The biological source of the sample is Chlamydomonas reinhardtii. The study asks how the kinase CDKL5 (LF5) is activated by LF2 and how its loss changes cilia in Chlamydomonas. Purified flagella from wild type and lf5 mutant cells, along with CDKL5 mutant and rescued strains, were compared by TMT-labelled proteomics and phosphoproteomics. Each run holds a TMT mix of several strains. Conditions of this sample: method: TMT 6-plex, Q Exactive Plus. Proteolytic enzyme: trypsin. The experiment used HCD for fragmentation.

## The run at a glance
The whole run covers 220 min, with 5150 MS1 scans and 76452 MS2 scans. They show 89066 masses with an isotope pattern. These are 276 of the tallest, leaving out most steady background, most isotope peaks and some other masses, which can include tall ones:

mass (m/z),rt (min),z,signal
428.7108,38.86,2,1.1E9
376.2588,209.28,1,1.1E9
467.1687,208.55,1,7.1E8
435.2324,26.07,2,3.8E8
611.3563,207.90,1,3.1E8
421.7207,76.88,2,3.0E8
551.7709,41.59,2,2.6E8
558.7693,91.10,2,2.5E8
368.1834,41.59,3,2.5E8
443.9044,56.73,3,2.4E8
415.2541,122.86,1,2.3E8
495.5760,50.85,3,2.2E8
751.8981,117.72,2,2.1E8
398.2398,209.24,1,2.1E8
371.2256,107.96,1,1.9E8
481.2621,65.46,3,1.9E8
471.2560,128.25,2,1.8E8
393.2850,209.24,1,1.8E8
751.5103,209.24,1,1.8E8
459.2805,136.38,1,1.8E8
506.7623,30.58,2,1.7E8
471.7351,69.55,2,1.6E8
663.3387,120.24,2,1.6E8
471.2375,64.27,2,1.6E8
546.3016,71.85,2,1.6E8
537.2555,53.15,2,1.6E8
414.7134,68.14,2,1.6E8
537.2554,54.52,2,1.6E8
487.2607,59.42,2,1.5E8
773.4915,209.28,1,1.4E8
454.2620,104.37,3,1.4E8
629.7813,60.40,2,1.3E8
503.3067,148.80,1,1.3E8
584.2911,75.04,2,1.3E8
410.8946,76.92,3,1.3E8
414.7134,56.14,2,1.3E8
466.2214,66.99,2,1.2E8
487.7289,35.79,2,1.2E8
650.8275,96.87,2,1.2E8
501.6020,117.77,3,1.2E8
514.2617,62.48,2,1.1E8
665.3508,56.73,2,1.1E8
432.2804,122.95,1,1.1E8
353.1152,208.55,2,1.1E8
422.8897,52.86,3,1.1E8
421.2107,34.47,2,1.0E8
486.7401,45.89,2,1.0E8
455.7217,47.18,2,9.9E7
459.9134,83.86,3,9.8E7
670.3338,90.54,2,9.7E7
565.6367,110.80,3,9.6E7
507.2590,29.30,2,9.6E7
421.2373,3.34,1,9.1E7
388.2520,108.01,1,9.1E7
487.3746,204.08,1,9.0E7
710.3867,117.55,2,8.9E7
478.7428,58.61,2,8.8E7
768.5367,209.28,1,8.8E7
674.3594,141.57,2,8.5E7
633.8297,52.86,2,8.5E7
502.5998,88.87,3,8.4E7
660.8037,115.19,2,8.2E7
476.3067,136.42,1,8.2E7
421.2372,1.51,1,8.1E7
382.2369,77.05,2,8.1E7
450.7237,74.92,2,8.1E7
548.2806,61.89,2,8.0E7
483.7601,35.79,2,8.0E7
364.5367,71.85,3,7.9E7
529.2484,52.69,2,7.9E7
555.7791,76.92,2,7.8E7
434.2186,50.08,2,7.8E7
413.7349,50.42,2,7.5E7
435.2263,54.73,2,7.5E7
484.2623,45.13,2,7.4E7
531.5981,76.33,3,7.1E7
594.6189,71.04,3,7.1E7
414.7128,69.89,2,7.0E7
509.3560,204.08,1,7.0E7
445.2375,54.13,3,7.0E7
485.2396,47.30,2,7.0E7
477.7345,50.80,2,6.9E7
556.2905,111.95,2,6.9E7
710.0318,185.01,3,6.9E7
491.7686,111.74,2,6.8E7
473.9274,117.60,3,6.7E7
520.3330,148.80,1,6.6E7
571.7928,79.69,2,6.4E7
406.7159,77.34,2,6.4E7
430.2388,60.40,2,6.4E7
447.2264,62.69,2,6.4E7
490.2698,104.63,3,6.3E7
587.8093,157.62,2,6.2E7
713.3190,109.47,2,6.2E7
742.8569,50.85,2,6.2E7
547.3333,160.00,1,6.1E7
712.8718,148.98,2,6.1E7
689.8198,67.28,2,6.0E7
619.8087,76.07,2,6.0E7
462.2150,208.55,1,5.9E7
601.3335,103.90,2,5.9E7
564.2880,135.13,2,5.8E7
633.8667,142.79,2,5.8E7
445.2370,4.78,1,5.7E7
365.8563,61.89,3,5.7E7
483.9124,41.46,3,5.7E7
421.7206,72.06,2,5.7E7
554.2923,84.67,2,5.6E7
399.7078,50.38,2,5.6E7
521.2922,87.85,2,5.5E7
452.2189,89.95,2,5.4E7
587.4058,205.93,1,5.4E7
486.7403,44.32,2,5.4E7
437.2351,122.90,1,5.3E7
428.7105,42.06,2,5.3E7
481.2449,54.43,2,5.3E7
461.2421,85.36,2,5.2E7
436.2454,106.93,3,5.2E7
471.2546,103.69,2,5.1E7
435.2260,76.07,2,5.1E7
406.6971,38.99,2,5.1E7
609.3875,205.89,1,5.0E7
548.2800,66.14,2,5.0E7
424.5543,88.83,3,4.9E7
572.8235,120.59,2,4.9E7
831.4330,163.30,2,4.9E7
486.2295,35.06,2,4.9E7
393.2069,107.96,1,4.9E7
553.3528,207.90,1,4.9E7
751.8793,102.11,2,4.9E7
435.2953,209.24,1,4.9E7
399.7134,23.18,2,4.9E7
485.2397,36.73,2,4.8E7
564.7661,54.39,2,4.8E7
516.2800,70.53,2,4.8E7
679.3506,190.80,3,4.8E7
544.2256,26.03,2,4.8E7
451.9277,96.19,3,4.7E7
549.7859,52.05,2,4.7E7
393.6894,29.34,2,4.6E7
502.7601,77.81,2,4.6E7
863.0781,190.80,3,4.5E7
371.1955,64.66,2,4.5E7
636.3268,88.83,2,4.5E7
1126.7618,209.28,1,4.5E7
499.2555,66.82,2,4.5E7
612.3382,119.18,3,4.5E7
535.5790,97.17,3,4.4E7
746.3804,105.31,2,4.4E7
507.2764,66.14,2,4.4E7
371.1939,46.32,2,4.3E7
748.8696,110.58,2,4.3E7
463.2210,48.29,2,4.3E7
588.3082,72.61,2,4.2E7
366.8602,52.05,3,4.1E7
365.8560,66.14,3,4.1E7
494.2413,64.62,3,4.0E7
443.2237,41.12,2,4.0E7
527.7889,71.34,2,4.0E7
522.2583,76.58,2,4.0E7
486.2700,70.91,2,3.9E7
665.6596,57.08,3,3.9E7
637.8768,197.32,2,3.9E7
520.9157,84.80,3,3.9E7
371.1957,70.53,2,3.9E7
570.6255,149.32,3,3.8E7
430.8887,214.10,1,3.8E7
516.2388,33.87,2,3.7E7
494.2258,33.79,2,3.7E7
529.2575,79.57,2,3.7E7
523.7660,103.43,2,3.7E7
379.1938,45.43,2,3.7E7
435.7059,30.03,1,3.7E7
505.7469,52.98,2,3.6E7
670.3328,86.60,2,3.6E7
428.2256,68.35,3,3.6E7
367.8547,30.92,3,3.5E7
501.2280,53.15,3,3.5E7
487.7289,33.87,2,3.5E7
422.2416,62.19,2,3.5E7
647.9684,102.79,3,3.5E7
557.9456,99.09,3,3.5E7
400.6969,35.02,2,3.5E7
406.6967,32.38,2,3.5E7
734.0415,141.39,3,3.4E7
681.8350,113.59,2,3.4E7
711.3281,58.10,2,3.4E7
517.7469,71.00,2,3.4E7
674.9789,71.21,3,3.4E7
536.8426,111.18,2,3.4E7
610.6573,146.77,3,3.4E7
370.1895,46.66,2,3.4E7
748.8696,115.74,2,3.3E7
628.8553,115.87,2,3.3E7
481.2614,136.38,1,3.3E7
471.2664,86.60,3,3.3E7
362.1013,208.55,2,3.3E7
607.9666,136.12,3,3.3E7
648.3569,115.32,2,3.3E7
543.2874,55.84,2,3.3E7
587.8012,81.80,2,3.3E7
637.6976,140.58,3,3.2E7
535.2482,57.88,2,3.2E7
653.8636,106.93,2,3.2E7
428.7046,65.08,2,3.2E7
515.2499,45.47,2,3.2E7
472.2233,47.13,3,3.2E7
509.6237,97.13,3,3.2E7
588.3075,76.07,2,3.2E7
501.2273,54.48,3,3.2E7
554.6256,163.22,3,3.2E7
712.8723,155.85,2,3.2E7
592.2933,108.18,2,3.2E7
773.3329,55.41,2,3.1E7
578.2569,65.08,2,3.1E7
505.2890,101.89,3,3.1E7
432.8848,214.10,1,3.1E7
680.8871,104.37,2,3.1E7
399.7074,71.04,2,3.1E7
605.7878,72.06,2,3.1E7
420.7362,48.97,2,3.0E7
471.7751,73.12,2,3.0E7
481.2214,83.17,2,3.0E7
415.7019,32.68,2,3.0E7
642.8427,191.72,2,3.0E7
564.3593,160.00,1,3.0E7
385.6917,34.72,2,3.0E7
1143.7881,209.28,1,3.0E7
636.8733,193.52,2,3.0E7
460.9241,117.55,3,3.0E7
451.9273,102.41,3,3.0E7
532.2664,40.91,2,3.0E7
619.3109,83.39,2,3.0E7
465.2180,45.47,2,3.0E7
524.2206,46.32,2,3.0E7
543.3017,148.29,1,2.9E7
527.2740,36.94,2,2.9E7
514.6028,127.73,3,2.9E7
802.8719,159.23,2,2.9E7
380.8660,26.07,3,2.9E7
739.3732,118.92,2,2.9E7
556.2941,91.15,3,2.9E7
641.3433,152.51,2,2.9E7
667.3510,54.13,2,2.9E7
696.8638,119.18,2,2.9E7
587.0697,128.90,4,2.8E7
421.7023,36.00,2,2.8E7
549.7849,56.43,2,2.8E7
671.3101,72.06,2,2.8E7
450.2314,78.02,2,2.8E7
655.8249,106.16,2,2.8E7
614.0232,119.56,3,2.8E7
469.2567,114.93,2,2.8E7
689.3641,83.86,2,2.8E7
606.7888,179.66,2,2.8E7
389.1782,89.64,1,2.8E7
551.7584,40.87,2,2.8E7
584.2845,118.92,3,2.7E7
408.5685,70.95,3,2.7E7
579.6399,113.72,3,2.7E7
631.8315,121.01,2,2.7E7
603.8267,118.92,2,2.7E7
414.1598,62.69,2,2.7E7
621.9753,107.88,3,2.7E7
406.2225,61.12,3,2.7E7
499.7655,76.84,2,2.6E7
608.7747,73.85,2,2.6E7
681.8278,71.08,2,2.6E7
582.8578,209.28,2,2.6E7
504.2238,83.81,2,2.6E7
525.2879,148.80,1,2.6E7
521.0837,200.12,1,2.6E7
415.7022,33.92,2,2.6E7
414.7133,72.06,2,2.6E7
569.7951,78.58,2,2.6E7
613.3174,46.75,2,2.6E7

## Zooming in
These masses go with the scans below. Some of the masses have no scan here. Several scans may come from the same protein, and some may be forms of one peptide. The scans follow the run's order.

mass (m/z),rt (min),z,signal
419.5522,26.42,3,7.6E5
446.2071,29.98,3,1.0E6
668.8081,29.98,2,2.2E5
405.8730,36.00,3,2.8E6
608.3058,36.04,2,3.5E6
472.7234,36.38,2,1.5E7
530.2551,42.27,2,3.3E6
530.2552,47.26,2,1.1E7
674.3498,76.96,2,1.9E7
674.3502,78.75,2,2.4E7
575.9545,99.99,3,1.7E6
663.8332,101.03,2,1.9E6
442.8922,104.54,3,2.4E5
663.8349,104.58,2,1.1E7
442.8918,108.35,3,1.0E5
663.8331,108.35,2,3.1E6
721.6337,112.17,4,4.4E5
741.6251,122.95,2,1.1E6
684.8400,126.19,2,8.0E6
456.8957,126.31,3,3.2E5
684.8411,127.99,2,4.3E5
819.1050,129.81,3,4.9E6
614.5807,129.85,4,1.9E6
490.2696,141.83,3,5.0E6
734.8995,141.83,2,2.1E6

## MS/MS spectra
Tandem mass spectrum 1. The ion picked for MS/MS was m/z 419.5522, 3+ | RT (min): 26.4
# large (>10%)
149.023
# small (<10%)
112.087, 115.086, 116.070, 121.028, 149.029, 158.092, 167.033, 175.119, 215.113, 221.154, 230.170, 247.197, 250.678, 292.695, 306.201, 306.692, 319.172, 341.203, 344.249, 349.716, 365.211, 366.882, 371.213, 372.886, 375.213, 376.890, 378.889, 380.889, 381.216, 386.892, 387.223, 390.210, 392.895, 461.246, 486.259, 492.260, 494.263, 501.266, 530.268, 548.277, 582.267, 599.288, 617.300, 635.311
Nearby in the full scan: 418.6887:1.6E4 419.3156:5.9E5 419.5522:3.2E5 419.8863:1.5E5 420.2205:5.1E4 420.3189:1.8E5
Peak labels:
- 175.119: y1
- 319.172: y3
- 390.210: y4
- 461.246: y5
- 548.277: y6
- 158.092: y1-NH3
- 215.113: y2-NH3
- 530.268: y6-H2O
- 617.300: y7-H3PO4
- 306.201: b3-H3PO4(2+)
- 349.716: b4-H3PO4(2+)
- 386.892: precursor-H3PO4(3+)
- 112.087: imm(R-NH3)
- 230.170: cleaved tag
- 387.223: precursor-H3PO4(3+) M+1
Peptide call: (tmt)-RRS(ph)SAASGR - 90% or (tmt)-RRSS(ph)AASGR - 5%
The site of the modification is ambiguous.
Source protein: SAM domain-containing protein (CHLRE_01g004550v5, A0A2K3E531)

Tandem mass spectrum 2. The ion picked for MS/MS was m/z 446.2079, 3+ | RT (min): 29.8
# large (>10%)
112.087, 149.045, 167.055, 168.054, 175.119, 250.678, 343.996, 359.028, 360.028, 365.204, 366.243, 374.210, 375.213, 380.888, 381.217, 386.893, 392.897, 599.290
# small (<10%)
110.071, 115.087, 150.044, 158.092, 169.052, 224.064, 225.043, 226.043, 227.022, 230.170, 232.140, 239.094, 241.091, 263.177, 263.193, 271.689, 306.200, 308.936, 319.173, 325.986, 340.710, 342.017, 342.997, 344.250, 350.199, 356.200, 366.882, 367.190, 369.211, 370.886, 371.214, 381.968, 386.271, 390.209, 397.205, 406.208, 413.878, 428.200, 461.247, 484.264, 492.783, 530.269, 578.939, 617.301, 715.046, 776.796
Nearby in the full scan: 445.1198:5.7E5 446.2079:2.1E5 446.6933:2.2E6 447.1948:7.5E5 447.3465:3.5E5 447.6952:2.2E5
Against scan 1, this peptide measures about 79.97 Da heavier. Recurring here: scan 1's y1, y3, y4 and y5.
Peak labels:
- 175.119: y1
- 232.140: y2
- 319.173: y3
- 390.209: y4
- 461.247: y5
- 386.271: b1
- 271.689: b2(2+)
- 158.092: y1-NH3
- 530.269: y6-H3PO4
- 263.177: b2-NH3(2+)
- 306.200: b3-H3PO4(2+)
- 112.087: imm(R-NH3)
- 230.170: cleaved tag
Peptide call: (tmt)-RRS(ph)S(ph)AASGR - 90%
Source protein: SAM domain-containing protein (CHLRE_01g004550v5, A0A2K3E531)

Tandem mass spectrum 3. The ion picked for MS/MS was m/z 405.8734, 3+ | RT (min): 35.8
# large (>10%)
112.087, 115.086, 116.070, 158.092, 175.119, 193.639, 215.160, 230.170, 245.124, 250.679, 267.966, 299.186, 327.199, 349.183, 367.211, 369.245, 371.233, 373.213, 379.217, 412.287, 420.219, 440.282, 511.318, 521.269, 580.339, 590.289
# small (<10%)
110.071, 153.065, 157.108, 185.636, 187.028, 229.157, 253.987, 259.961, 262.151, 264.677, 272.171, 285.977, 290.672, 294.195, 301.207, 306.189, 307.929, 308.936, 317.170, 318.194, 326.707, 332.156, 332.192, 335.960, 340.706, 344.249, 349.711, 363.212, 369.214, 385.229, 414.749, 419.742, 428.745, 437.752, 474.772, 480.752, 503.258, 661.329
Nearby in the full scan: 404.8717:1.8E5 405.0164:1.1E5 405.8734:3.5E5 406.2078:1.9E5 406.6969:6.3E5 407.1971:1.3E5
Peak labels:
- 175.119: y1
- 262.151: y2
- 349.183: y3
- 420.219: y4
- 521.269: y5
- 193.639: b1(2+)
- 229.157: b2(2+)
- 264.677: b3(2+)
- 157.108: y1-H2O
- 158.092: y1-NH3
- 245.124: y2-NH3
- 332.156: y3-NH3
- 503.258: y5-H2O
- 590.289: y6-H3PO4
- 661.329: y7-H3PO4
- 440.282: b2-NH3
- 511.318: b3-NH3
- 299.186: b4-H3PO4(2+)
- 349.711: b5-H3PO4(2+)
- 385.229: b6-H3PO4(2+)
- 428.745: b7-H3PO4(2+)
- 373.213: precursor-H3PO4(3+)
- 112.087: imm(R-NH3)
- 230.170: cleaved tag
Peptide call: (tmt)-RAAS(ph)TASSR - 98%
Source protein: SAM domain-containing protein (CHLRE_01g004550v5, A0A2K3E531)

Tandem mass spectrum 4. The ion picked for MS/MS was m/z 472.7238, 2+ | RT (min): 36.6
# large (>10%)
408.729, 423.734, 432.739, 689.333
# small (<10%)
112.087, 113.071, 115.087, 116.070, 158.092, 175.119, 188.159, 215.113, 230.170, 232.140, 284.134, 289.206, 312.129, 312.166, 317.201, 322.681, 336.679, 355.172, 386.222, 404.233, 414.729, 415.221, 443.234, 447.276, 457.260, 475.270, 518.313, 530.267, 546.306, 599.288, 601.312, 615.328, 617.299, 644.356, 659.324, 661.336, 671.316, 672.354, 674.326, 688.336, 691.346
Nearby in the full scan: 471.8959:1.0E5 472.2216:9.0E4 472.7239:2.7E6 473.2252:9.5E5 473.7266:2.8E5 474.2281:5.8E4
Peak labels:
- 175.119: y1
- 232.140: y2
- 317.201: b1
- 404.233: b2
- 475.270: b3
- 546.306: b4
- 158.092: y1-NH3
- 215.113: y2-NH3
- 443.234: y5-H3PO4
- 530.267: y6-H3PO4
- 386.222: b2-H2O
- 457.260: b3-H2O
- 615.328: b5-H3PO4
- 672.354: b6-H3PO4
- 289.206: a1
- 447.276: a3
- 518.313: a4
- 423.734: precursor-H3PO4(2+)
- 112.087: imm(R-NH3)
- 230.170: cleaved tag
Peptide call: (tmt)-SSAAS(ph)GR - 90%
Source protein: SAM domain-containing protein (CHLRE_01g004550v5, A0A2K3E531)

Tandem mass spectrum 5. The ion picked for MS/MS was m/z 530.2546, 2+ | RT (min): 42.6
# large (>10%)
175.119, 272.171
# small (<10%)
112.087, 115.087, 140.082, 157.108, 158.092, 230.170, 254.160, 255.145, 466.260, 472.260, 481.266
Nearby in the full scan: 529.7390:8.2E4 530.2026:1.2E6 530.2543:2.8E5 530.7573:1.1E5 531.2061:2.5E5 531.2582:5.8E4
Peak labels:
- 175.119: y1
- 157.108: y1-H2O
- 158.092: y1-NH3
- 481.266: precursor-H3PO4(2+)
- 112.087: imm(R-NH3)
- 230.170: cleaved tag
Peptide call: (tmt)-AASTASS(ph)R - 30% or (tmt)-AASTAS(ph)SR - 10% or (tmt)-AAS(ph)TASSR - 10% or (tmt)-AAST(ph)ASSR - 10%
The site of the modification is ambiguous.
Source protein: SAM domain-containing protein (CHLRE_01g004550v5, A0A2K3E531), if the peptide is right

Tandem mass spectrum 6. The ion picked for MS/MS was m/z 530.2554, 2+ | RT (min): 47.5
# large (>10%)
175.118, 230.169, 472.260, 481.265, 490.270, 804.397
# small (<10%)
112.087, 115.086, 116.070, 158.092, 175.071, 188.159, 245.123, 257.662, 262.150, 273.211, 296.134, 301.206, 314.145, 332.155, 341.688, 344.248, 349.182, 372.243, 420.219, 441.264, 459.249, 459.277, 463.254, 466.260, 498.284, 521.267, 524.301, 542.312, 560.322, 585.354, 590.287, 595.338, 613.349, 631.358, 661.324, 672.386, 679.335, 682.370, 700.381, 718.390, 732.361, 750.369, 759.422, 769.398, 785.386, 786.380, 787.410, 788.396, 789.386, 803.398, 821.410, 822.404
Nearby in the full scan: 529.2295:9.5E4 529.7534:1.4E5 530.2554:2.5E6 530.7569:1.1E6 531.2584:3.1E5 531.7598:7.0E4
Compared with scan 3, this peptide measures about 156.10 Da lighter. The peaks in common include scan 3's y1, y2, y3, y4 and y5.
Peak labels:
- 175.118: y1
- 262.150: y2
- 349.182: y3
- 420.219: y4
- 521.267: y5
- 301.206: b1
- 372.243: b2
- 158.092: y1-NH3
- 245.123: y2-NH3
- 332.155: y3-NH3
- 590.287: y6-H3PO4
- 661.324: y7-H3PO4
- 441.264: b3-H3PO4
- 542.312: b4-H3PO4
- 613.349: b5-H3PO4
- 700.381: b6-H3PO4
- 787.410: b7-H3PO4
- 273.211: a1
- 344.248: a2
- 481.265: precursor-H3PO4(2+)
- 175.071: internal SS
- 112.087: imm(R-NH3)
- 230.169: cleaved tag
Peptide call: (tmt)-AAS(ph)TASSR - 95% or (tmt)-AAST(ph)ASSR - 5%
The site of the modification is ambiguous.
Source protein: SAM domain-containing protein (CHLRE_01g004550v5, A0A2K3E531)

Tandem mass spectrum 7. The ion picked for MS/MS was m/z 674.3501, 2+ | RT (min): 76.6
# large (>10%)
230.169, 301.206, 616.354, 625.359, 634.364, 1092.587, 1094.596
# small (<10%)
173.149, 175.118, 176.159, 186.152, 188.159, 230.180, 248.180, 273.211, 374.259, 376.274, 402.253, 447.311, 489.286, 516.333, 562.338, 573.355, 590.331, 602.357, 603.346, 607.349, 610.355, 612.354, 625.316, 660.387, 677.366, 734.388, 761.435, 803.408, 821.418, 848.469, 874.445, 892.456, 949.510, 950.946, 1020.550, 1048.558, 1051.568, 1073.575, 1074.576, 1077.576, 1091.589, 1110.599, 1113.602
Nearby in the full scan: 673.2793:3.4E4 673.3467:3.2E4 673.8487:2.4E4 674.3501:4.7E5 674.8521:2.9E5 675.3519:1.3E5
Peak labels:
- 376.274: y1
- 447.311: y2
- 301.206: b1
- 402.253: b2
- 489.286: b3
- 590.331: b4
- 677.366: b5
- 734.388: b6
- 516.333: y3-H3PO4
- 573.355: y4-H3PO4
- 660.387: y5-H3PO4
- 761.435: y6-H3PO4
- 848.469: y7-H3PO4
- 949.510: y8-H3PO4
- 803.408: b7-H3PO4
- 874.445: b8-H3PO4
- 273.211: a1
- 374.259: a2
- 562.338: a4
- 625.359: precursor-H3PO4(2+)
- 230.169: cleaved tag
Peptide call: (tmt)-ATSTSGS(ph)AK(tmt) - 99%
Source protein: SAM domain-containing protein (CHLRE_01g004550v5, A0A2K3E531)

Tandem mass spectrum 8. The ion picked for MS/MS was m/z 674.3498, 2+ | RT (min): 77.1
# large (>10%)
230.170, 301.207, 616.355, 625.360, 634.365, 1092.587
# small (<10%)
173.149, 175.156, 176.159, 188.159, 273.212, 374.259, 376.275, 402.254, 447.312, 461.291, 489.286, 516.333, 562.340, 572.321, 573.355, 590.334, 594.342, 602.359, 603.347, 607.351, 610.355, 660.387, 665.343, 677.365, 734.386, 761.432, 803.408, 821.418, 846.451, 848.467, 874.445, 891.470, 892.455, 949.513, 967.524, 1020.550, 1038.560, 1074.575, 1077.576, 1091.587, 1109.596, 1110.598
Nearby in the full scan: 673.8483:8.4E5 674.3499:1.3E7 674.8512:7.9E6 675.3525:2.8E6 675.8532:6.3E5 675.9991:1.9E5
The same precursor as scan 7. The peaks in common include that scan's b1, b2, b3, b4, b5, b6, y1 and y2.
Peak labels:
- 376.275: y1
- 447.312: y2
- 301.207: b1
- 402.254: b2
- 489.286: b3
- 590.334: b4
- 677.365: b5
- 734.386: b6
- 516.333: y3-H3PO4
- 573.355: y4-H3PO4
- 660.387: y5-H3PO4
- 761.432: y6-H3PO4
- 848.467: y7-H3PO4
- 949.513: y8-H3PO4
- 572.321: b4-H2O
- 803.408: b7-H3PO4
- 874.445: b8-H3PO4
- 273.212: a1
- 374.259: a2
- 461.291: a3
- 562.340: a4
- 625.360: precursor-H3PO4(2+)
- 665.343: precursor-H2O(2+)
- 230.170: cleaved tag
Peptide call: (tmt)-ATSTSGS(ph)AK(tmt) - 99%
Source protein: SAM domain-containing protein (CHLRE_01g004550v5, A0A2K3E531)

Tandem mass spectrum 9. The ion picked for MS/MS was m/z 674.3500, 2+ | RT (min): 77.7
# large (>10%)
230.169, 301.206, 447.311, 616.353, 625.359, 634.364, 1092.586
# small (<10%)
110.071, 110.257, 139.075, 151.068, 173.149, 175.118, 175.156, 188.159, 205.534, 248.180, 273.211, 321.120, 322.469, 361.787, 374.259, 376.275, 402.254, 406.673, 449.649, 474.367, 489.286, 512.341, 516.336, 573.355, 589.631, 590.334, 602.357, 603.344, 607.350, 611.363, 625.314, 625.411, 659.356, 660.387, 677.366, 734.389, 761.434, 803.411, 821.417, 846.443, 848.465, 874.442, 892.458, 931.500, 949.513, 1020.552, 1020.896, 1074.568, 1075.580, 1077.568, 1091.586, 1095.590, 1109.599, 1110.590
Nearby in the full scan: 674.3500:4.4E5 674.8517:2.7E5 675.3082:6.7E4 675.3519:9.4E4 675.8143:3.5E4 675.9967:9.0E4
The same precursor as scan 7. Recurring here: that scan's b1, b2, b3, b4, b5, b6, y1 and y2.
Peak labels:
- 376.275: y1
- 447.311: y2
- 301.206: b1
- 402.254: b2
- 489.286: b3
- 590.334: b4
- 677.366: b5
- 734.389: b6
- 516.336: y3-H3PO4
- 573.355: y4-H3PO4
- 660.387: y5-H3PO4
- 761.434: y6-H3PO4
- 848.465: y7-H3PO4
- 949.513: y8-H3PO4
- 659.356: b5-H2O
- 803.411: b7-H3PO4
- 874.442: b8-H3PO4
- 273.211: a1
- 374.259: a2
- 625.359: precursor-H3PO4(2+)
- 230.169: cleaved tag
Peptide call: (tmt)-ATSTSGS(ph)AK(tmt) - 99%
Source protein: SAM domain-containing protein (CHLRE_01g004550v5, A0A2K3E531)

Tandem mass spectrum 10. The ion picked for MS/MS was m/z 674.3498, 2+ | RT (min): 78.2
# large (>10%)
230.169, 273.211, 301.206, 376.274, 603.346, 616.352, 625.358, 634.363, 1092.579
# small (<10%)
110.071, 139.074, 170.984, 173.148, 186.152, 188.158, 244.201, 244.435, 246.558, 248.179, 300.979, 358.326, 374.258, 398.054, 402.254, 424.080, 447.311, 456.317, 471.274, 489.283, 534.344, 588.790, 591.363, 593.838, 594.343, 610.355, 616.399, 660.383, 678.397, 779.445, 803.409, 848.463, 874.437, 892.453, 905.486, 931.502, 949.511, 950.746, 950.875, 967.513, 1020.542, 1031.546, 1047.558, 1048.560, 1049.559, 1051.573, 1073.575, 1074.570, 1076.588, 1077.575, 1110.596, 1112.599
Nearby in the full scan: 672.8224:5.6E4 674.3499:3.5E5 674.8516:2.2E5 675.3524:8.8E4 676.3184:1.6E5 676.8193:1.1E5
Same precursor as scan 8. A modification may sit on another residue here, which would move the fragments between the two sites. Shared peaks include that scan's b1, b2, y1 and y2.
Peak labels:
- 376.274: y1
- 447.311: y2
- 534.344: y3
- 591.363: y4
- 678.397: y5
- 779.445: y6
- 301.206: b1
- 402.254: b2
- 660.383: y5-H2O
- 848.463: y7-H3PO4
- 949.511: y8-H3PO4
- 471.274: b3-H3PO4
- 803.409: b7-H3PO4
- 874.437: b8-H3PO4
- 273.211: a1
- 374.258: a2
- 625.358: precursor-H3PO4(2+)
- 230.169: cleaved tag
Peptide call: (tmt)-ATS(ph)TSGSAK(tmt) - 70% or (tmt)-ATST(ph)SGSAK(tmt) - 25%
The site of the modification is ambiguous.
Source protein: SAM domain-containing protein (CHLRE_01g004550v5, A0A2K3E531)

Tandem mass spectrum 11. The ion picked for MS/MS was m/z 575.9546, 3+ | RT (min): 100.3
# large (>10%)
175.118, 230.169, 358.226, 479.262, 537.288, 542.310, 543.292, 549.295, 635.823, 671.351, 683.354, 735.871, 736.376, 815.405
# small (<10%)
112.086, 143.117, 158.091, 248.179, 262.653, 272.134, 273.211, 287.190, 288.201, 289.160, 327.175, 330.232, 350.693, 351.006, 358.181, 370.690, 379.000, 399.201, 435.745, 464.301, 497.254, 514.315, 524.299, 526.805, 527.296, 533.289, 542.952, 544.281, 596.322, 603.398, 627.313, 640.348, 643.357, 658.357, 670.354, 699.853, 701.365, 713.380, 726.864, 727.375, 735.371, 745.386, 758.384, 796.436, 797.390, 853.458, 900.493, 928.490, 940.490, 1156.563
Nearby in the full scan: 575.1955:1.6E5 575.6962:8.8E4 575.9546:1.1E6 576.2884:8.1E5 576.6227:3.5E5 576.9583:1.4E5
Peak labels:
- 175.118: y1
- 289.160: y2
- 287.190: b1
- 358.226: b2
- 542.310: b4
- 671.351: b5
- 758.384: b6
- 815.405: b7
- 928.490: b8
- 158.091: y1-NH3
- 272.134: y2-NH3
- 358.181: y3-H3PO4
- 350.693: y6-H3PO4(2+)
- 435.745: y8-H3PO4(2+)
- 479.262: y9-H3PO4(2+)
- 635.823: y12-H3PO4(2+)
- 524.299: b4-H2O
- 797.390: b7-H2O
- 670.354: b12-H3PO4(2+)
- 727.375: b13-H3PO4(2+)
- 330.232: a2
- 514.315: a4
- 643.357: a5
- 900.493: a8
- 543.292: precursor-H3PO4(3+)
- 112.086: imm(R-NH3)
- 230.169: cleaved tag
Peptide call: (tmt)-GAPSESGLSVRS(ph)NR - 85% or (tmt)-GAPSESGLS(ph)VRSNR - 15%
The site of the modification is ambiguous.
Source protein: SAM domain-containing protein (CHLRE_01g004550v5, A0A2K3E531)

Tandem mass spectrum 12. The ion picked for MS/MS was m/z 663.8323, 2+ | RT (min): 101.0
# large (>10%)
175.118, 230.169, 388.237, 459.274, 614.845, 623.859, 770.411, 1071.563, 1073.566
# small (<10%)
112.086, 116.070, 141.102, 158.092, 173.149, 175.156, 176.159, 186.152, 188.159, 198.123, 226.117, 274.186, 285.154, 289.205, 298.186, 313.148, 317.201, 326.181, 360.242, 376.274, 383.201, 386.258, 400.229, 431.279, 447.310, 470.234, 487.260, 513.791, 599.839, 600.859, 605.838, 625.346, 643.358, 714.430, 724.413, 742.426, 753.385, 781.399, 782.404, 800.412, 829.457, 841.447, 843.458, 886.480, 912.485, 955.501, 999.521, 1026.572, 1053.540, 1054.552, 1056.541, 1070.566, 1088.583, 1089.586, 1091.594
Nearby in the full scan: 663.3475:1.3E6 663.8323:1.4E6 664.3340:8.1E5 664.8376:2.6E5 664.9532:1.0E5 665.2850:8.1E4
Peak labels:
- 175.118: y1
- 274.186: y2
- 317.201: b1
- 388.237: b2
- 459.274: b3
- 643.358: b5
- 742.426: b6
- 829.457: b7
- 886.480: b8
- 158.092: y1-NH3
- 400.229: y4-H3PO4
- 487.260: y5-H3PO4
- 770.411: y8-H3PO4
- 841.447: y9-H3PO4
- 912.485: y10-H3PO4
- 625.346: b5-H2O
- 724.413: b6-H2O
- 955.501: b9-H3PO4
- 289.205: a1
- 360.242: a2
- 431.279: a3
- 714.430: a6
- 614.845: precursor-H3PO4(2+)
- 112.086: imm(R-NH3)
- 230.169: cleaved tag
Peptide call: (tmt)-SAAPSVSGS(ph)VR - 99%
Source protein: SAM domain-containing protein (CHLRE_01g004550v5, A0A2K3E531)

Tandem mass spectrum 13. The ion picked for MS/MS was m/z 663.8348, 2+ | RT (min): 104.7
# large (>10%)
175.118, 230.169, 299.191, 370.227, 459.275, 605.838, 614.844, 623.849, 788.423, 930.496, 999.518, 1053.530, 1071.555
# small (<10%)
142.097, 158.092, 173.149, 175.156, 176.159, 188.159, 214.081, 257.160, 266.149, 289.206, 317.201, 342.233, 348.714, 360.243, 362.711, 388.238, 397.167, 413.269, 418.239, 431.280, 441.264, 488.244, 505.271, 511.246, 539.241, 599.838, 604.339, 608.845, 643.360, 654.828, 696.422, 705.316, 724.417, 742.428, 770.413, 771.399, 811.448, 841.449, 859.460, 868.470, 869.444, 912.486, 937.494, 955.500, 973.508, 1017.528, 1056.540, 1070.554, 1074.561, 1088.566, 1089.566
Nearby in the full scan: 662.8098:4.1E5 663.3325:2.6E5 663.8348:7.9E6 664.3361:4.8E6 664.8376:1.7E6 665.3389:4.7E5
Peak labels:
- 175.118: y1
- 418.239: y4
- 505.271: y5
- 604.339: y6
- 788.423: y8
- 859.460: y9
- 930.496: y10
- 397.167: b1
- 539.241: b3
- 158.092: y1-NH3
- 257.160: y2-NH3
- 488.244: y5-NH3
- 770.413: y8-H2O
- 771.399: y8-NH3
- 841.449: y9-H2O
- 912.486: y10-H2O
- 370.227: b2-H3PO4
- 441.264: b3-H3PO4
- 705.316: b5-H2O
- 724.417: b6-H3PO4
- 811.448: b7-H3PO4
- 868.470: b8-H3PO4
- 955.500: b9-H3PO4
- 511.246: a3
- 614.844: precursor-H3PO4(2+)
- 654.828: precursor-H2O(2+)
- 230.169: cleaved tag
Peptide call: (tmt)-S(ph)AAPSVSGSVR - 99%
Source protein: SAM domain-containing protein (CHLRE_01g004550v5, A0A2K3E531)

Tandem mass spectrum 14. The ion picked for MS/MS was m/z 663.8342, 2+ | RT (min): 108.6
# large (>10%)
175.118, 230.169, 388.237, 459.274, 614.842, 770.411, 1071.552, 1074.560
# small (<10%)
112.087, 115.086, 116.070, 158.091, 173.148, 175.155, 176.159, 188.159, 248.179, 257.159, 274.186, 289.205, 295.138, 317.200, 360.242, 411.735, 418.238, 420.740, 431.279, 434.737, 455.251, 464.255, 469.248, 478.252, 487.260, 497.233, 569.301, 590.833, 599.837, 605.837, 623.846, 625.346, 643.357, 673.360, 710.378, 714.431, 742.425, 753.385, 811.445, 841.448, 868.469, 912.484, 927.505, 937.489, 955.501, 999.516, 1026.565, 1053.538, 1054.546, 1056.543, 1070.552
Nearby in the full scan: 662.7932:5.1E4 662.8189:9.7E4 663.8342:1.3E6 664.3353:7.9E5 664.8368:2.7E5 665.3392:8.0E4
The same precursor as scan 12, but 8 min later. A modification may sit on another residue here, which would move the fragments between the two sites. Recurring here: scan 12's b1, b2, b3, b5, b6, y1 and y2.
Peak labels:
- 175.118: y1
- 274.186: y2
- 418.238: y4
- 317.200: b1
- 388.237: b2
- 459.274: b3
- 643.357: b5
- 742.425: b6
- 158.091: y1-NH3
- 257.159: y2-NH3
- 487.260: y5-H3PO4
- 673.360: y7-H3PO4
- 770.411: y8-H3PO4
- 841.448: y9-H3PO4
- 912.484: y10-H3PO4
- 625.346: b5-H2O
- 811.445: b7-H3PO4
- 868.469: b8-H3PO4
- 955.501: b9-H3PO4
- 289.205: a1
- 360.242: a2
- 431.279: a3
- 714.431: a6
- 614.842: precursor-H3PO4(2+)
- 112.087: imm(R-NH3)
- 230.169: cleaved tag
Peptide call: (tmt)-SAAPSVS(ph)GSVR - 99%
Source protein: SAM domain-containing protein (CHLRE_01g004550v5, A0A2K3E531)

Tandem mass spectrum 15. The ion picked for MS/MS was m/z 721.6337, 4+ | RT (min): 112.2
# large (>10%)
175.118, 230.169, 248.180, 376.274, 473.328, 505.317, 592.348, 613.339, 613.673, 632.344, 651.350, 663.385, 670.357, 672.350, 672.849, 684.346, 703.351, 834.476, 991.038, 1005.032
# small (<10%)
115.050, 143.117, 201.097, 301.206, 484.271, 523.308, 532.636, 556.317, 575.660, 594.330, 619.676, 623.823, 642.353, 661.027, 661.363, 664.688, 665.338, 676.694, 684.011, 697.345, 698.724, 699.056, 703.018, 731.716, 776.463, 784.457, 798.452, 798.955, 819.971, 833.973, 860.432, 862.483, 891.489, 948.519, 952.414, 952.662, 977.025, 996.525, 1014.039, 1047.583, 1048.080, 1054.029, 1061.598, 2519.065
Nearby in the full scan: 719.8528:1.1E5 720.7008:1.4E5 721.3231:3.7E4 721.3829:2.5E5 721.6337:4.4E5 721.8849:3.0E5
Peak labels:
- 376.274: y1
- 505.317: y2
- 592.348: y3
- 663.385: y4
- 776.463: y5
- 301.206: b1
- 684.011: b19(3+)
- 1054.029: b20(2+)
- 703.018: b20(3+)
- 484.271: b4-H3PO4
- 798.452: b13-H3PO4(2+)
- 833.973: b14-H3PO4(2+)
- 862.483: b15-H3PO4(2+)
- 1005.032: b20-H3PO4(2+)
- 115.050: internal GG
- 230.169: cleaved tag
- 684.346: b19(3+) M+1
- 703.351: b20(3+) M+1
- 798.955: b13-H3PO4(2+) M+1
- 834.476: b14-H3PO4(2+) M+1
Peptide call: (tmt)-AGGS(ph)RK(tmt)PSQTGGAAGGGGGGLASEK(tmt) isolated at M+1 - 40% or (tmt)-AGGSRK(tmt)PSQT(ph)GGAAGGGGGGLASEK(tmt) isolated at M+1 - 25% or (tmt)-AGGSRK(tmt)PS(ph)QTGGAAGGGGGGLASEK(tmt) isolated at M+1 - 20%
The site of the modification is ambiguous.
Source protein: SAM domain-containing protein (CHLRE_01g004550v5, A0A2K3E531)

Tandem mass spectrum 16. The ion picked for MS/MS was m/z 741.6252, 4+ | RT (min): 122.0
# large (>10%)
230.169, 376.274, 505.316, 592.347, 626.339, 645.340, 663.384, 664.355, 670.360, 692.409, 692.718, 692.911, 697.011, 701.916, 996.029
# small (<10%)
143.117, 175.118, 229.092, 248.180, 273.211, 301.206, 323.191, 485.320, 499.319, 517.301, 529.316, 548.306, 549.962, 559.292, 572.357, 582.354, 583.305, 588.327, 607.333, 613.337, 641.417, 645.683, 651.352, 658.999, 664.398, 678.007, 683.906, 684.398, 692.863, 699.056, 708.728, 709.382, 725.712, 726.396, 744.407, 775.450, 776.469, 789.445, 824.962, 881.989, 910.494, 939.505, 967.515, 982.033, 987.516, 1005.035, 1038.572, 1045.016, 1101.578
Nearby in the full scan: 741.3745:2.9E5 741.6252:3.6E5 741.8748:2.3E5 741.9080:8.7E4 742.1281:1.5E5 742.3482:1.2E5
Peak labels:
- 376.274: y1
- 505.316: y2
- 592.347: y3
- 663.384: y4
- 776.469: y5
- 301.206: b1
- 548.306: b6(2+)
- 323.191: y4-H2O(2+)
- 1101.578: y11-NH3
- 499.319: b6-H3PO4(2+)
- 1045.016: b20-H3PO4(2+)
- 273.211: a1
- 229.092: internal GGGG
- 230.169: cleaved tag
Peptide call: (tmt)-AGGS(ph)RK(tmt)PS(ph)QTGGAAGGGGGGLASEK(tmt) isolated at M+1 - 45% or (tmt)-AGGS(ph)RK(tmt)PSQT(ph)GGAAGGGGGGLASEK(tmt) isolated at M+1 - 40%
The site of the modification is ambiguous.
Source protein: SAM domain-containing protein (CHLRE_01g004550v5, A0A2K3E531)

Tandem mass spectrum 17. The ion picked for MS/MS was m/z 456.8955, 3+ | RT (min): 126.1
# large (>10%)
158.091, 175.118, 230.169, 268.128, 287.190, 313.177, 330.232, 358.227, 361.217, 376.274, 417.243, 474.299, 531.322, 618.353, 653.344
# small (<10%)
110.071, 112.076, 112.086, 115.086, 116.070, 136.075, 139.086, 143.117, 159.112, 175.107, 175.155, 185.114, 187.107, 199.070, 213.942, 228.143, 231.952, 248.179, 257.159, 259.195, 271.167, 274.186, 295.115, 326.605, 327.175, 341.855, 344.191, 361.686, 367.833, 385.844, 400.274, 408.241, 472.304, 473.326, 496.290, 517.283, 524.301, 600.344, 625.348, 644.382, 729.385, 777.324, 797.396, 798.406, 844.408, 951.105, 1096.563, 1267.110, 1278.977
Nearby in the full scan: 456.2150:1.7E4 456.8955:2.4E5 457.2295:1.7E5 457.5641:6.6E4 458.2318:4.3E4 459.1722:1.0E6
Relative to scan 11, this peptide measures about 357.18 Da lighter. The peaks in common include that scan's b1, b2 and y1.
Peak labels:
- 175.118: y1
- 274.186: y2
- 361.217: y3
- 474.299: y4
- 531.322: y5
- 618.353: y6
- 287.190: b1
- 358.227: b2
- 158.091: y1-NH3
- 257.159: y2-NH3
- 344.191: y3-NH3
- 600.344: y6-H2O
- 729.385: y7-H2O
- 524.301: b4-H3PO4
- 653.344: b5-H3PO4
- 797.396: b7-H3PO4
- 259.195: a1
- 330.232: a2
- 159.112: internal SV-CO
- 187.107: internal SV
- 112.086: imm(R-NH3)
- 230.169: cleaved tag
Peptide call: (tmt)-GAPS(ph)ESGLSVR - 99%
Source protein: SAM domain-containing protein (CHLRE_01g004550v5, A0A2K3E531)

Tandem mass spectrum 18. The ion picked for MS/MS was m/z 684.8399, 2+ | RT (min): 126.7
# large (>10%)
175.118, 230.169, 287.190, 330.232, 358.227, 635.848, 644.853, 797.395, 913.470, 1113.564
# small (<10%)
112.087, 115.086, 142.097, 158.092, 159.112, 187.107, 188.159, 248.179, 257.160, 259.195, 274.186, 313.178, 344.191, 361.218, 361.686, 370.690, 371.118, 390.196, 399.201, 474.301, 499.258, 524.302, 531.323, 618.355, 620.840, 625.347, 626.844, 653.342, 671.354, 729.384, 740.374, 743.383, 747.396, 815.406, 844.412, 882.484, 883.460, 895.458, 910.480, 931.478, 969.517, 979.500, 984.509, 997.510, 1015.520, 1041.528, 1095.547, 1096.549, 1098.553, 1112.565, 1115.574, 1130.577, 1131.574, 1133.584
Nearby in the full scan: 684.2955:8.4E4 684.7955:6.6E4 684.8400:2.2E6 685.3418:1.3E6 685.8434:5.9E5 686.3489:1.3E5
Same neutral mass as scan 17, at another charge. Shared peaks include scan 17's b1, b2, y1, y2, y3, y4, y5 and y6.
Peak labels:
- 175.118: y1
- 274.186: y2
- 361.218: y3
- 474.301: y4
- 531.323: y5
- 618.355: y6
- 747.396: y7
- 287.190: b1
- 358.227: b2
- 158.092: y1-NH3
- 257.160: y2-NH3
- 344.191: y3-NH3
- 729.384: y7-H2O
- 913.470: y9-H3PO4
- 984.509: y10-H3PO4
- 524.302: b4-H3PO4
- 653.342: b5-H3PO4
- 740.374: b6-H3PO4
- 797.395: b7-H3PO4
- 910.480: b8-H3PO4
- 997.510: b9-H3PO4
- 259.195: a1
- 330.232: a2
- 635.848: precursor-H3PO4(2+)
- 159.112: internal SV-CO
- 187.107: internal SV
- 112.087: imm(R-NH3)
- 230.169: cleaved tag
Peptide call: (tmt)-GAPS(ph)ESGLSVR - 98%
Source protein: SAM domain-containing protein (CHLRE_01g004550v5, A0A2K3E531)

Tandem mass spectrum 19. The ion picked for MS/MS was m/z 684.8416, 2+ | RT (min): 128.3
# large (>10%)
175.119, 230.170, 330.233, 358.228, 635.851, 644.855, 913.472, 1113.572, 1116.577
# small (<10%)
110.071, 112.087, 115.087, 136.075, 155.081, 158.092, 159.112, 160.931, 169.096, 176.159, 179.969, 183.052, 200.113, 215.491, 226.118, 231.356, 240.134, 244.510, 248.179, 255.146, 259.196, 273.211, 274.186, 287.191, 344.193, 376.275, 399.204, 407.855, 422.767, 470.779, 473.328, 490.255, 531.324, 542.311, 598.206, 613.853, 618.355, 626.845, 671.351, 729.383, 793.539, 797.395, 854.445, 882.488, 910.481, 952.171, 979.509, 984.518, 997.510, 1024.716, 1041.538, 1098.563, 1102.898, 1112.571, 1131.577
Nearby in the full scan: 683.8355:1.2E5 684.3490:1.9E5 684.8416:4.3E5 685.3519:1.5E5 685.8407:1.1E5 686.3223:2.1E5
Same precursor as scan 18, but 2 min later. A modification may sit on another residue here, which would move the fragments between the two sites. Shared peaks include that scan's b1, b2, y1, y2 and y5.
Peak labels:
- 175.119: y1
- 274.186: y2
- 531.324: y5
- 287.191: b1
- 358.228: b2
- 542.311: b4
- 671.351: b5
- 158.092: y1-NH3
- 344.193: y3-NH3
- 729.383: y7-H3PO4
- 913.472: y9-H3PO4
- 797.395: b7-H3PO4
- 910.481: b8-H3PO4
- 997.510: b9-H3PO4
- 259.196: a1
- 330.233: a2
- 635.851: precursor-H3PO4(2+)
- 169.096: internal AP
- 112.087: imm(R-NH3)
- 230.170: cleaved tag
Peptide call: (tmt)-GAPSES(ph)GLSVR - 85% or (tmt)-GAPS(ph)ESGLSVR - 10%
The site of the modification is ambiguous.
Source protein: SAM domain-containing protein (CHLRE_01g004550v5, A0A2K3E531)

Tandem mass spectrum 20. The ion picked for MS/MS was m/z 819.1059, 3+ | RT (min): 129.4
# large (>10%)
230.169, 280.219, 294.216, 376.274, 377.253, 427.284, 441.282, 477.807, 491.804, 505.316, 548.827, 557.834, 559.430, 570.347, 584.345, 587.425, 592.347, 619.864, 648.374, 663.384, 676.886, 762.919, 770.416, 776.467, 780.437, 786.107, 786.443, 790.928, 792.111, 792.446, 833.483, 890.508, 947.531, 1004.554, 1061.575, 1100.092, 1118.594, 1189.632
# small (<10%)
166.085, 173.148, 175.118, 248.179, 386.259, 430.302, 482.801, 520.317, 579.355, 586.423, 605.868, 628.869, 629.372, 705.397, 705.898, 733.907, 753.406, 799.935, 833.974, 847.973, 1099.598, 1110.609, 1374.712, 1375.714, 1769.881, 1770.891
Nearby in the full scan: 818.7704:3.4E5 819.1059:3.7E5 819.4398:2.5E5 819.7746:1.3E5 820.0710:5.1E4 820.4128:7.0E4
Peak labels:
- 376.274: y1
- 505.316: y2
- 592.347: y3
- 663.384: y4
- 776.467: y5
- 833.483: y6
- 890.508: y7
- 947.531: y8
- 1004.554: y9
- 1061.575: y10
- 1118.594: y11
- 1189.632: y12
- 1374.712: y15
- 587.425: b1
- 294.216: b1(2+)
- 1769.881: y19-H3PO4
- 377.253: b3-H3PO4(2+)
- 441.282: b4-H3PO4(2+)
- 491.804: b5-H3PO4(2+)
- 520.317: b6-H3PO4(2+)
- 548.827: b7-H3PO4(2+)
- 584.345: b8-H3PO4(2+)
- 619.864: b9-H3PO4(2+)
- 1375.714: b10-H2O
- 648.374: b10-H3PO4(2+)
- 676.886: b11-H3PO4(2+)
- 705.397: b12-H3PO4(2+)
- 733.907: b13-H3PO4(2+)
- 790.928: b15-H3PO4(2+)
- 559.430: a1
- 786.107: precursor-H3PO4(3+)
- 230.169: cleaved tag
- 705.898: b12-H3PO4(2+) M+1
- 786.443: precursor-H3PO4(3+) M+1
- 1770.891: y19-H3PO4 M+1
Peptide call: (tmt)-K(tmt)PS(ph)QTGGAAGGGGGGLASEK(tmt) isolated at M+1 - 95%
Source protein: SAM domain-containing protein (CHLRE_01g004550v5, A0A2K3E531)

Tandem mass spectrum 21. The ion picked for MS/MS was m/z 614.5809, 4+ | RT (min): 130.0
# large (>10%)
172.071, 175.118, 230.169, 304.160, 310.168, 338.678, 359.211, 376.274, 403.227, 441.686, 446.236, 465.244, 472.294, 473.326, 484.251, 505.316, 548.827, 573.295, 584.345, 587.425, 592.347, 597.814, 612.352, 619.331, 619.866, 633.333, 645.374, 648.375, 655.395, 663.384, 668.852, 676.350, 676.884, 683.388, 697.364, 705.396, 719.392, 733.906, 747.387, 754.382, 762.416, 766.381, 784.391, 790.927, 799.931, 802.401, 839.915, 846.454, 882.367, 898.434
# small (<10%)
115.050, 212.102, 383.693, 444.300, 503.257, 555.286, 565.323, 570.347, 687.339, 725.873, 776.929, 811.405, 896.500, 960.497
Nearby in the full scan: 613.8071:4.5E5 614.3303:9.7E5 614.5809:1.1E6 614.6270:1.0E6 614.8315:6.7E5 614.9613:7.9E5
Peak labels:
- 376.274: y1
- 505.316: y2
- 592.347: y3
- 663.384: y4
- 587.425: b1
- 597.814: b7(2+)
- 633.333: b8(2+)
- 668.852: b9(2+)
- 697.364: b10(2+)
- 725.873: b11(2+)
- 754.382: b12(2+)
- 811.405: b14(2+)
- 839.915: b15(2+)
- 645.374: y4-H2O
- 548.827: b7-H3PO4(2+)
- 584.345: b8-H3PO4(2+)
- 619.866: b9-H3PO4(2+)
- 648.375: b10-H3PO4(2+)
- 676.884: b11-H3PO4(2+)
- 705.396: b12-H3PO4(2+)
- 733.906: b13-H3PO4(2+)
- 762.416: b14-H3PO4(2+)
- 802.401: b14-H2O(2+)
- 790.927: b15-H3PO4(2+)
- 115.050: internal GG
- 172.071: internal GGG
- 230.169: cleaved tag
Peptide call: (tmt)-K(tmt)PSQT(ph)GGAAGGGGGGLASEK(tmt) isolated at M+1 - 50% or (tmt)-K(tmt)PS(ph)QTGGAAGGGGGGLASEK(tmt) isolated at M+1 - 50%
The site of the modification is ambiguous.
Source protein: SAM domain-containing protein (CHLRE_01g004550v5, A0A2K3E531)

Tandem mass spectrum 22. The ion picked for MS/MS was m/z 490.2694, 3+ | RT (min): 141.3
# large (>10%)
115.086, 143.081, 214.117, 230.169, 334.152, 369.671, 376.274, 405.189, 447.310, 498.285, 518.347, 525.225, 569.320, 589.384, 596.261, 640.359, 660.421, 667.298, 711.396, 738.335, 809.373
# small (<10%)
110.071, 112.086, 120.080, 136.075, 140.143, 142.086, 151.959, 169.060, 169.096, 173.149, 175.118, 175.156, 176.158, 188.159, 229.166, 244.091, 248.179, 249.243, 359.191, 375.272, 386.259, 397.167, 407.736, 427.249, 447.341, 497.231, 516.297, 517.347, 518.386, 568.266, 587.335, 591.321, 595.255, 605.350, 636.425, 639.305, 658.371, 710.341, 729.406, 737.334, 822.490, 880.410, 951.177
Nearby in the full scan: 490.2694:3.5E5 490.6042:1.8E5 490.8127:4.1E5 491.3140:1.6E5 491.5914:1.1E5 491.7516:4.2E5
Peak labels:
- 376.274: y1
- 447.310: y2
- 518.347: y3
- 589.384: y4
- 660.421: y5
- 397.167: b1
- 525.225: b3
- 596.261: b4
- 667.298: b5
- 738.335: b6
- 809.373: b7
- 880.410: b8
- 427.249: b3-H3PO4
- 498.285: b4-H3PO4
- 569.320: b5-H3PO4
- 640.359: b6-H3PO4
- 711.396: b7-H3PO4
- 497.231: a3
- 568.266: a4
- 639.305: a5
- 710.341: a6
- 115.086: internal AA-CO
- 143.081: internal AA
- 214.117: internal AAA
- 230.169: cleaved tag
Peptide call: (tmt)-S(ph)GAAAAAAAAAK(tmt) - 99%
Source protein: SAM domain-containing protein (CHLRE_01g004550v5, A0A2K3E531)

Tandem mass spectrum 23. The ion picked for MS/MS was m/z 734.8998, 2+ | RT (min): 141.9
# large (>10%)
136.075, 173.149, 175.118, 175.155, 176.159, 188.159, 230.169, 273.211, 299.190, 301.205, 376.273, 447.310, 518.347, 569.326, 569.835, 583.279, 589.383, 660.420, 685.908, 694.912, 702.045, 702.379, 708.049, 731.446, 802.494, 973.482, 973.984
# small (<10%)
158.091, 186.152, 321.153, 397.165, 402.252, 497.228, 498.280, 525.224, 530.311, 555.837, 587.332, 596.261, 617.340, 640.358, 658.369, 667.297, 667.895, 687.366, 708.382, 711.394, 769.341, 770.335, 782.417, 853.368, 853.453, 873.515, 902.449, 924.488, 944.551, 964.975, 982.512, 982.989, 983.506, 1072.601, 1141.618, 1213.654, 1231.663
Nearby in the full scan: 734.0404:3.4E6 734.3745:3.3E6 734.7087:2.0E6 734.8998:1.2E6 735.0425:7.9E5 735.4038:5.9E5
The same neutral mass as scan 22, in a different charge state. Recurring here: scan 22's b3, b4, b5, y1, y2, y3, y4 and y5.
Peak labels:
- 376.273: y1
- 447.310: y2
- 518.347: y3
- 589.383: y4
- 660.420: y5
- 802.494: y7
- 397.165: b1
- 525.224: b3
- 596.261: b4
- 667.297: b5
- 498.280: b4-H3PO4
- 569.326: b5-H3PO4
- 640.358: b6-H3PO4
- 711.394: b7-H3PO4
- 497.228: a3
- 685.908: precursor-H3PO4(2+)
- 230.169: cleaved tag
Peptide call: (tmt)-S(ph)GAAAAAAAAAK(tmt) - 99%
Source protein: SAM domain-containing protein (CHLRE_01g004550v5, A0A2K3E531)

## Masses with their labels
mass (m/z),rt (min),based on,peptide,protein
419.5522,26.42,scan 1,(tmt)-RRS(ph)SAASGR (site uncertain),SAM domain-containing protein (A0A2K3E531)
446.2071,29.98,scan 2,(tmt)-RRS(ph)S(ph)AASGR,SAM domain-containing protein (A0A2K3E531)
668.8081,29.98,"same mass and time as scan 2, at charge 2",(tmt)-RRS(ph)S(ph)AASGR,SAM domain-containing protein (A0A2K3E531)
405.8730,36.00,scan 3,(tmt)-RAAS(ph)TASSR,SAM domain-containing protein (A0A2K3E531)
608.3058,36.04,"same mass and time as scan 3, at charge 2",(tmt)-RAAS(ph)TASSR,SAM domain-containing protein (A0A2K3E531)
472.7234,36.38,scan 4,(tmt)-SSAAS(ph)GR,SAM domain-containing protein (A0A2K3E531)
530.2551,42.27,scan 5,(tmt)-AASTASS(ph)R (only a guess),"SAM domain-containing protein (A0A2K3E531), if the peptide is right"
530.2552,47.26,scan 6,(tmt)-AAS(ph)TASSR (site uncertain),SAM domain-containing protein (A0A2K3E531)
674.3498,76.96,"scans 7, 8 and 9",(tmt)-ATSTSGS(ph)AK(tmt),SAM domain-containing protein (A0A2K3E531)
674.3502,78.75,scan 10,(tmt)-ATS(ph)TSGSAK(tmt) (site uncertain),SAM domain-containing protein (A0A2K3E531)
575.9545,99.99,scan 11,(tmt)-GAPSESGLSVRS(ph)NR (site uncertain),SAM domain-containing protein (A0A2K3E531)
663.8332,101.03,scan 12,(tmt)-SAAPSVSGS(ph)VR,SAM domain-containing protein (A0A2K3E531)
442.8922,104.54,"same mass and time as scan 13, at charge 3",(tmt)-S(ph)AAPSVSGSVR,SAM domain-containing protein (A0A2K3E531)
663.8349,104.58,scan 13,(tmt)-S(ph)AAPSVSGSVR,SAM domain-containing protein (A0A2K3E531)
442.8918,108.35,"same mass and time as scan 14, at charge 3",(tmt)-SAAPSVS(ph)GSVR,SAM domain-containing protein (A0A2K3E531)
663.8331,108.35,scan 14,(tmt)-SAAPSVS(ph)GSVR,SAM domain-containing protein (A0A2K3E531)
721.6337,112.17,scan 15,(tmt)-AGGS(ph)RK(tmt)PSQTGGAAGGGGGGLASEK(tmt) isolated at M+1 (site uncertain),SAM domain-containing protein (A0A2K3E531)
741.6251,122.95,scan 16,(tmt)-AGGS(ph)RK(tmt)PS(ph)QTGGAAGGGGGGLASEK(tmt) isolated at M+1 (site uncertain),SAM domain-containing protein (A0A2K3E531)
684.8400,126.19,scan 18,(tmt)-GAPS(ph)ESGLSVR,SAM domain-containing protein (A0A2K3E531)
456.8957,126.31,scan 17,(tmt)-GAPS(ph)ESGLSVR,SAM domain-containing protein (A0A2K3E531)
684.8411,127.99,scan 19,(tmt)-GAPSES(ph)GLSVR (site uncertain),SAM domain-containing protein (A0A2K3E531)
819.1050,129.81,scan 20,(tmt)-K(tmt)PS(ph)QTGGAAGGGGGGLASEK(tmt) isolated at M+1,SAM domain-containing protein (A0A2K3E531)
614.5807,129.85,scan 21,(tmt)-K(tmt)PSQT(ph)GGAAGGGGGGLASEK(tmt) isolated at M+1 (site uncertain),SAM domain-containing protein (A0A2K3E531)
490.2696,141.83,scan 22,(tmt)-S(ph)GAAAAAAAAAK(tmt),SAM domain-containing protein (A0A2K3E531)
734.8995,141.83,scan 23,(tmt)-S(ph)GAAAAAAAAAK(tmt),SAM domain-containing protein (A0A2K3E531)

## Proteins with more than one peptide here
- Scans 1, 2, 3, 4, 6, 7, 8, 9, 10, 11, 12, 13, 14, 15, 16, 17, 18, 19, 20, 21, 22 and 23: 11 peptides of SAM domain-containing protein (CHLRE_01g004550v5, A0A2K3E531). These scans cover residues 54-89, 123-131, 173-181 and 299-333 of its 1306 residues. Scan 5 may belong here too.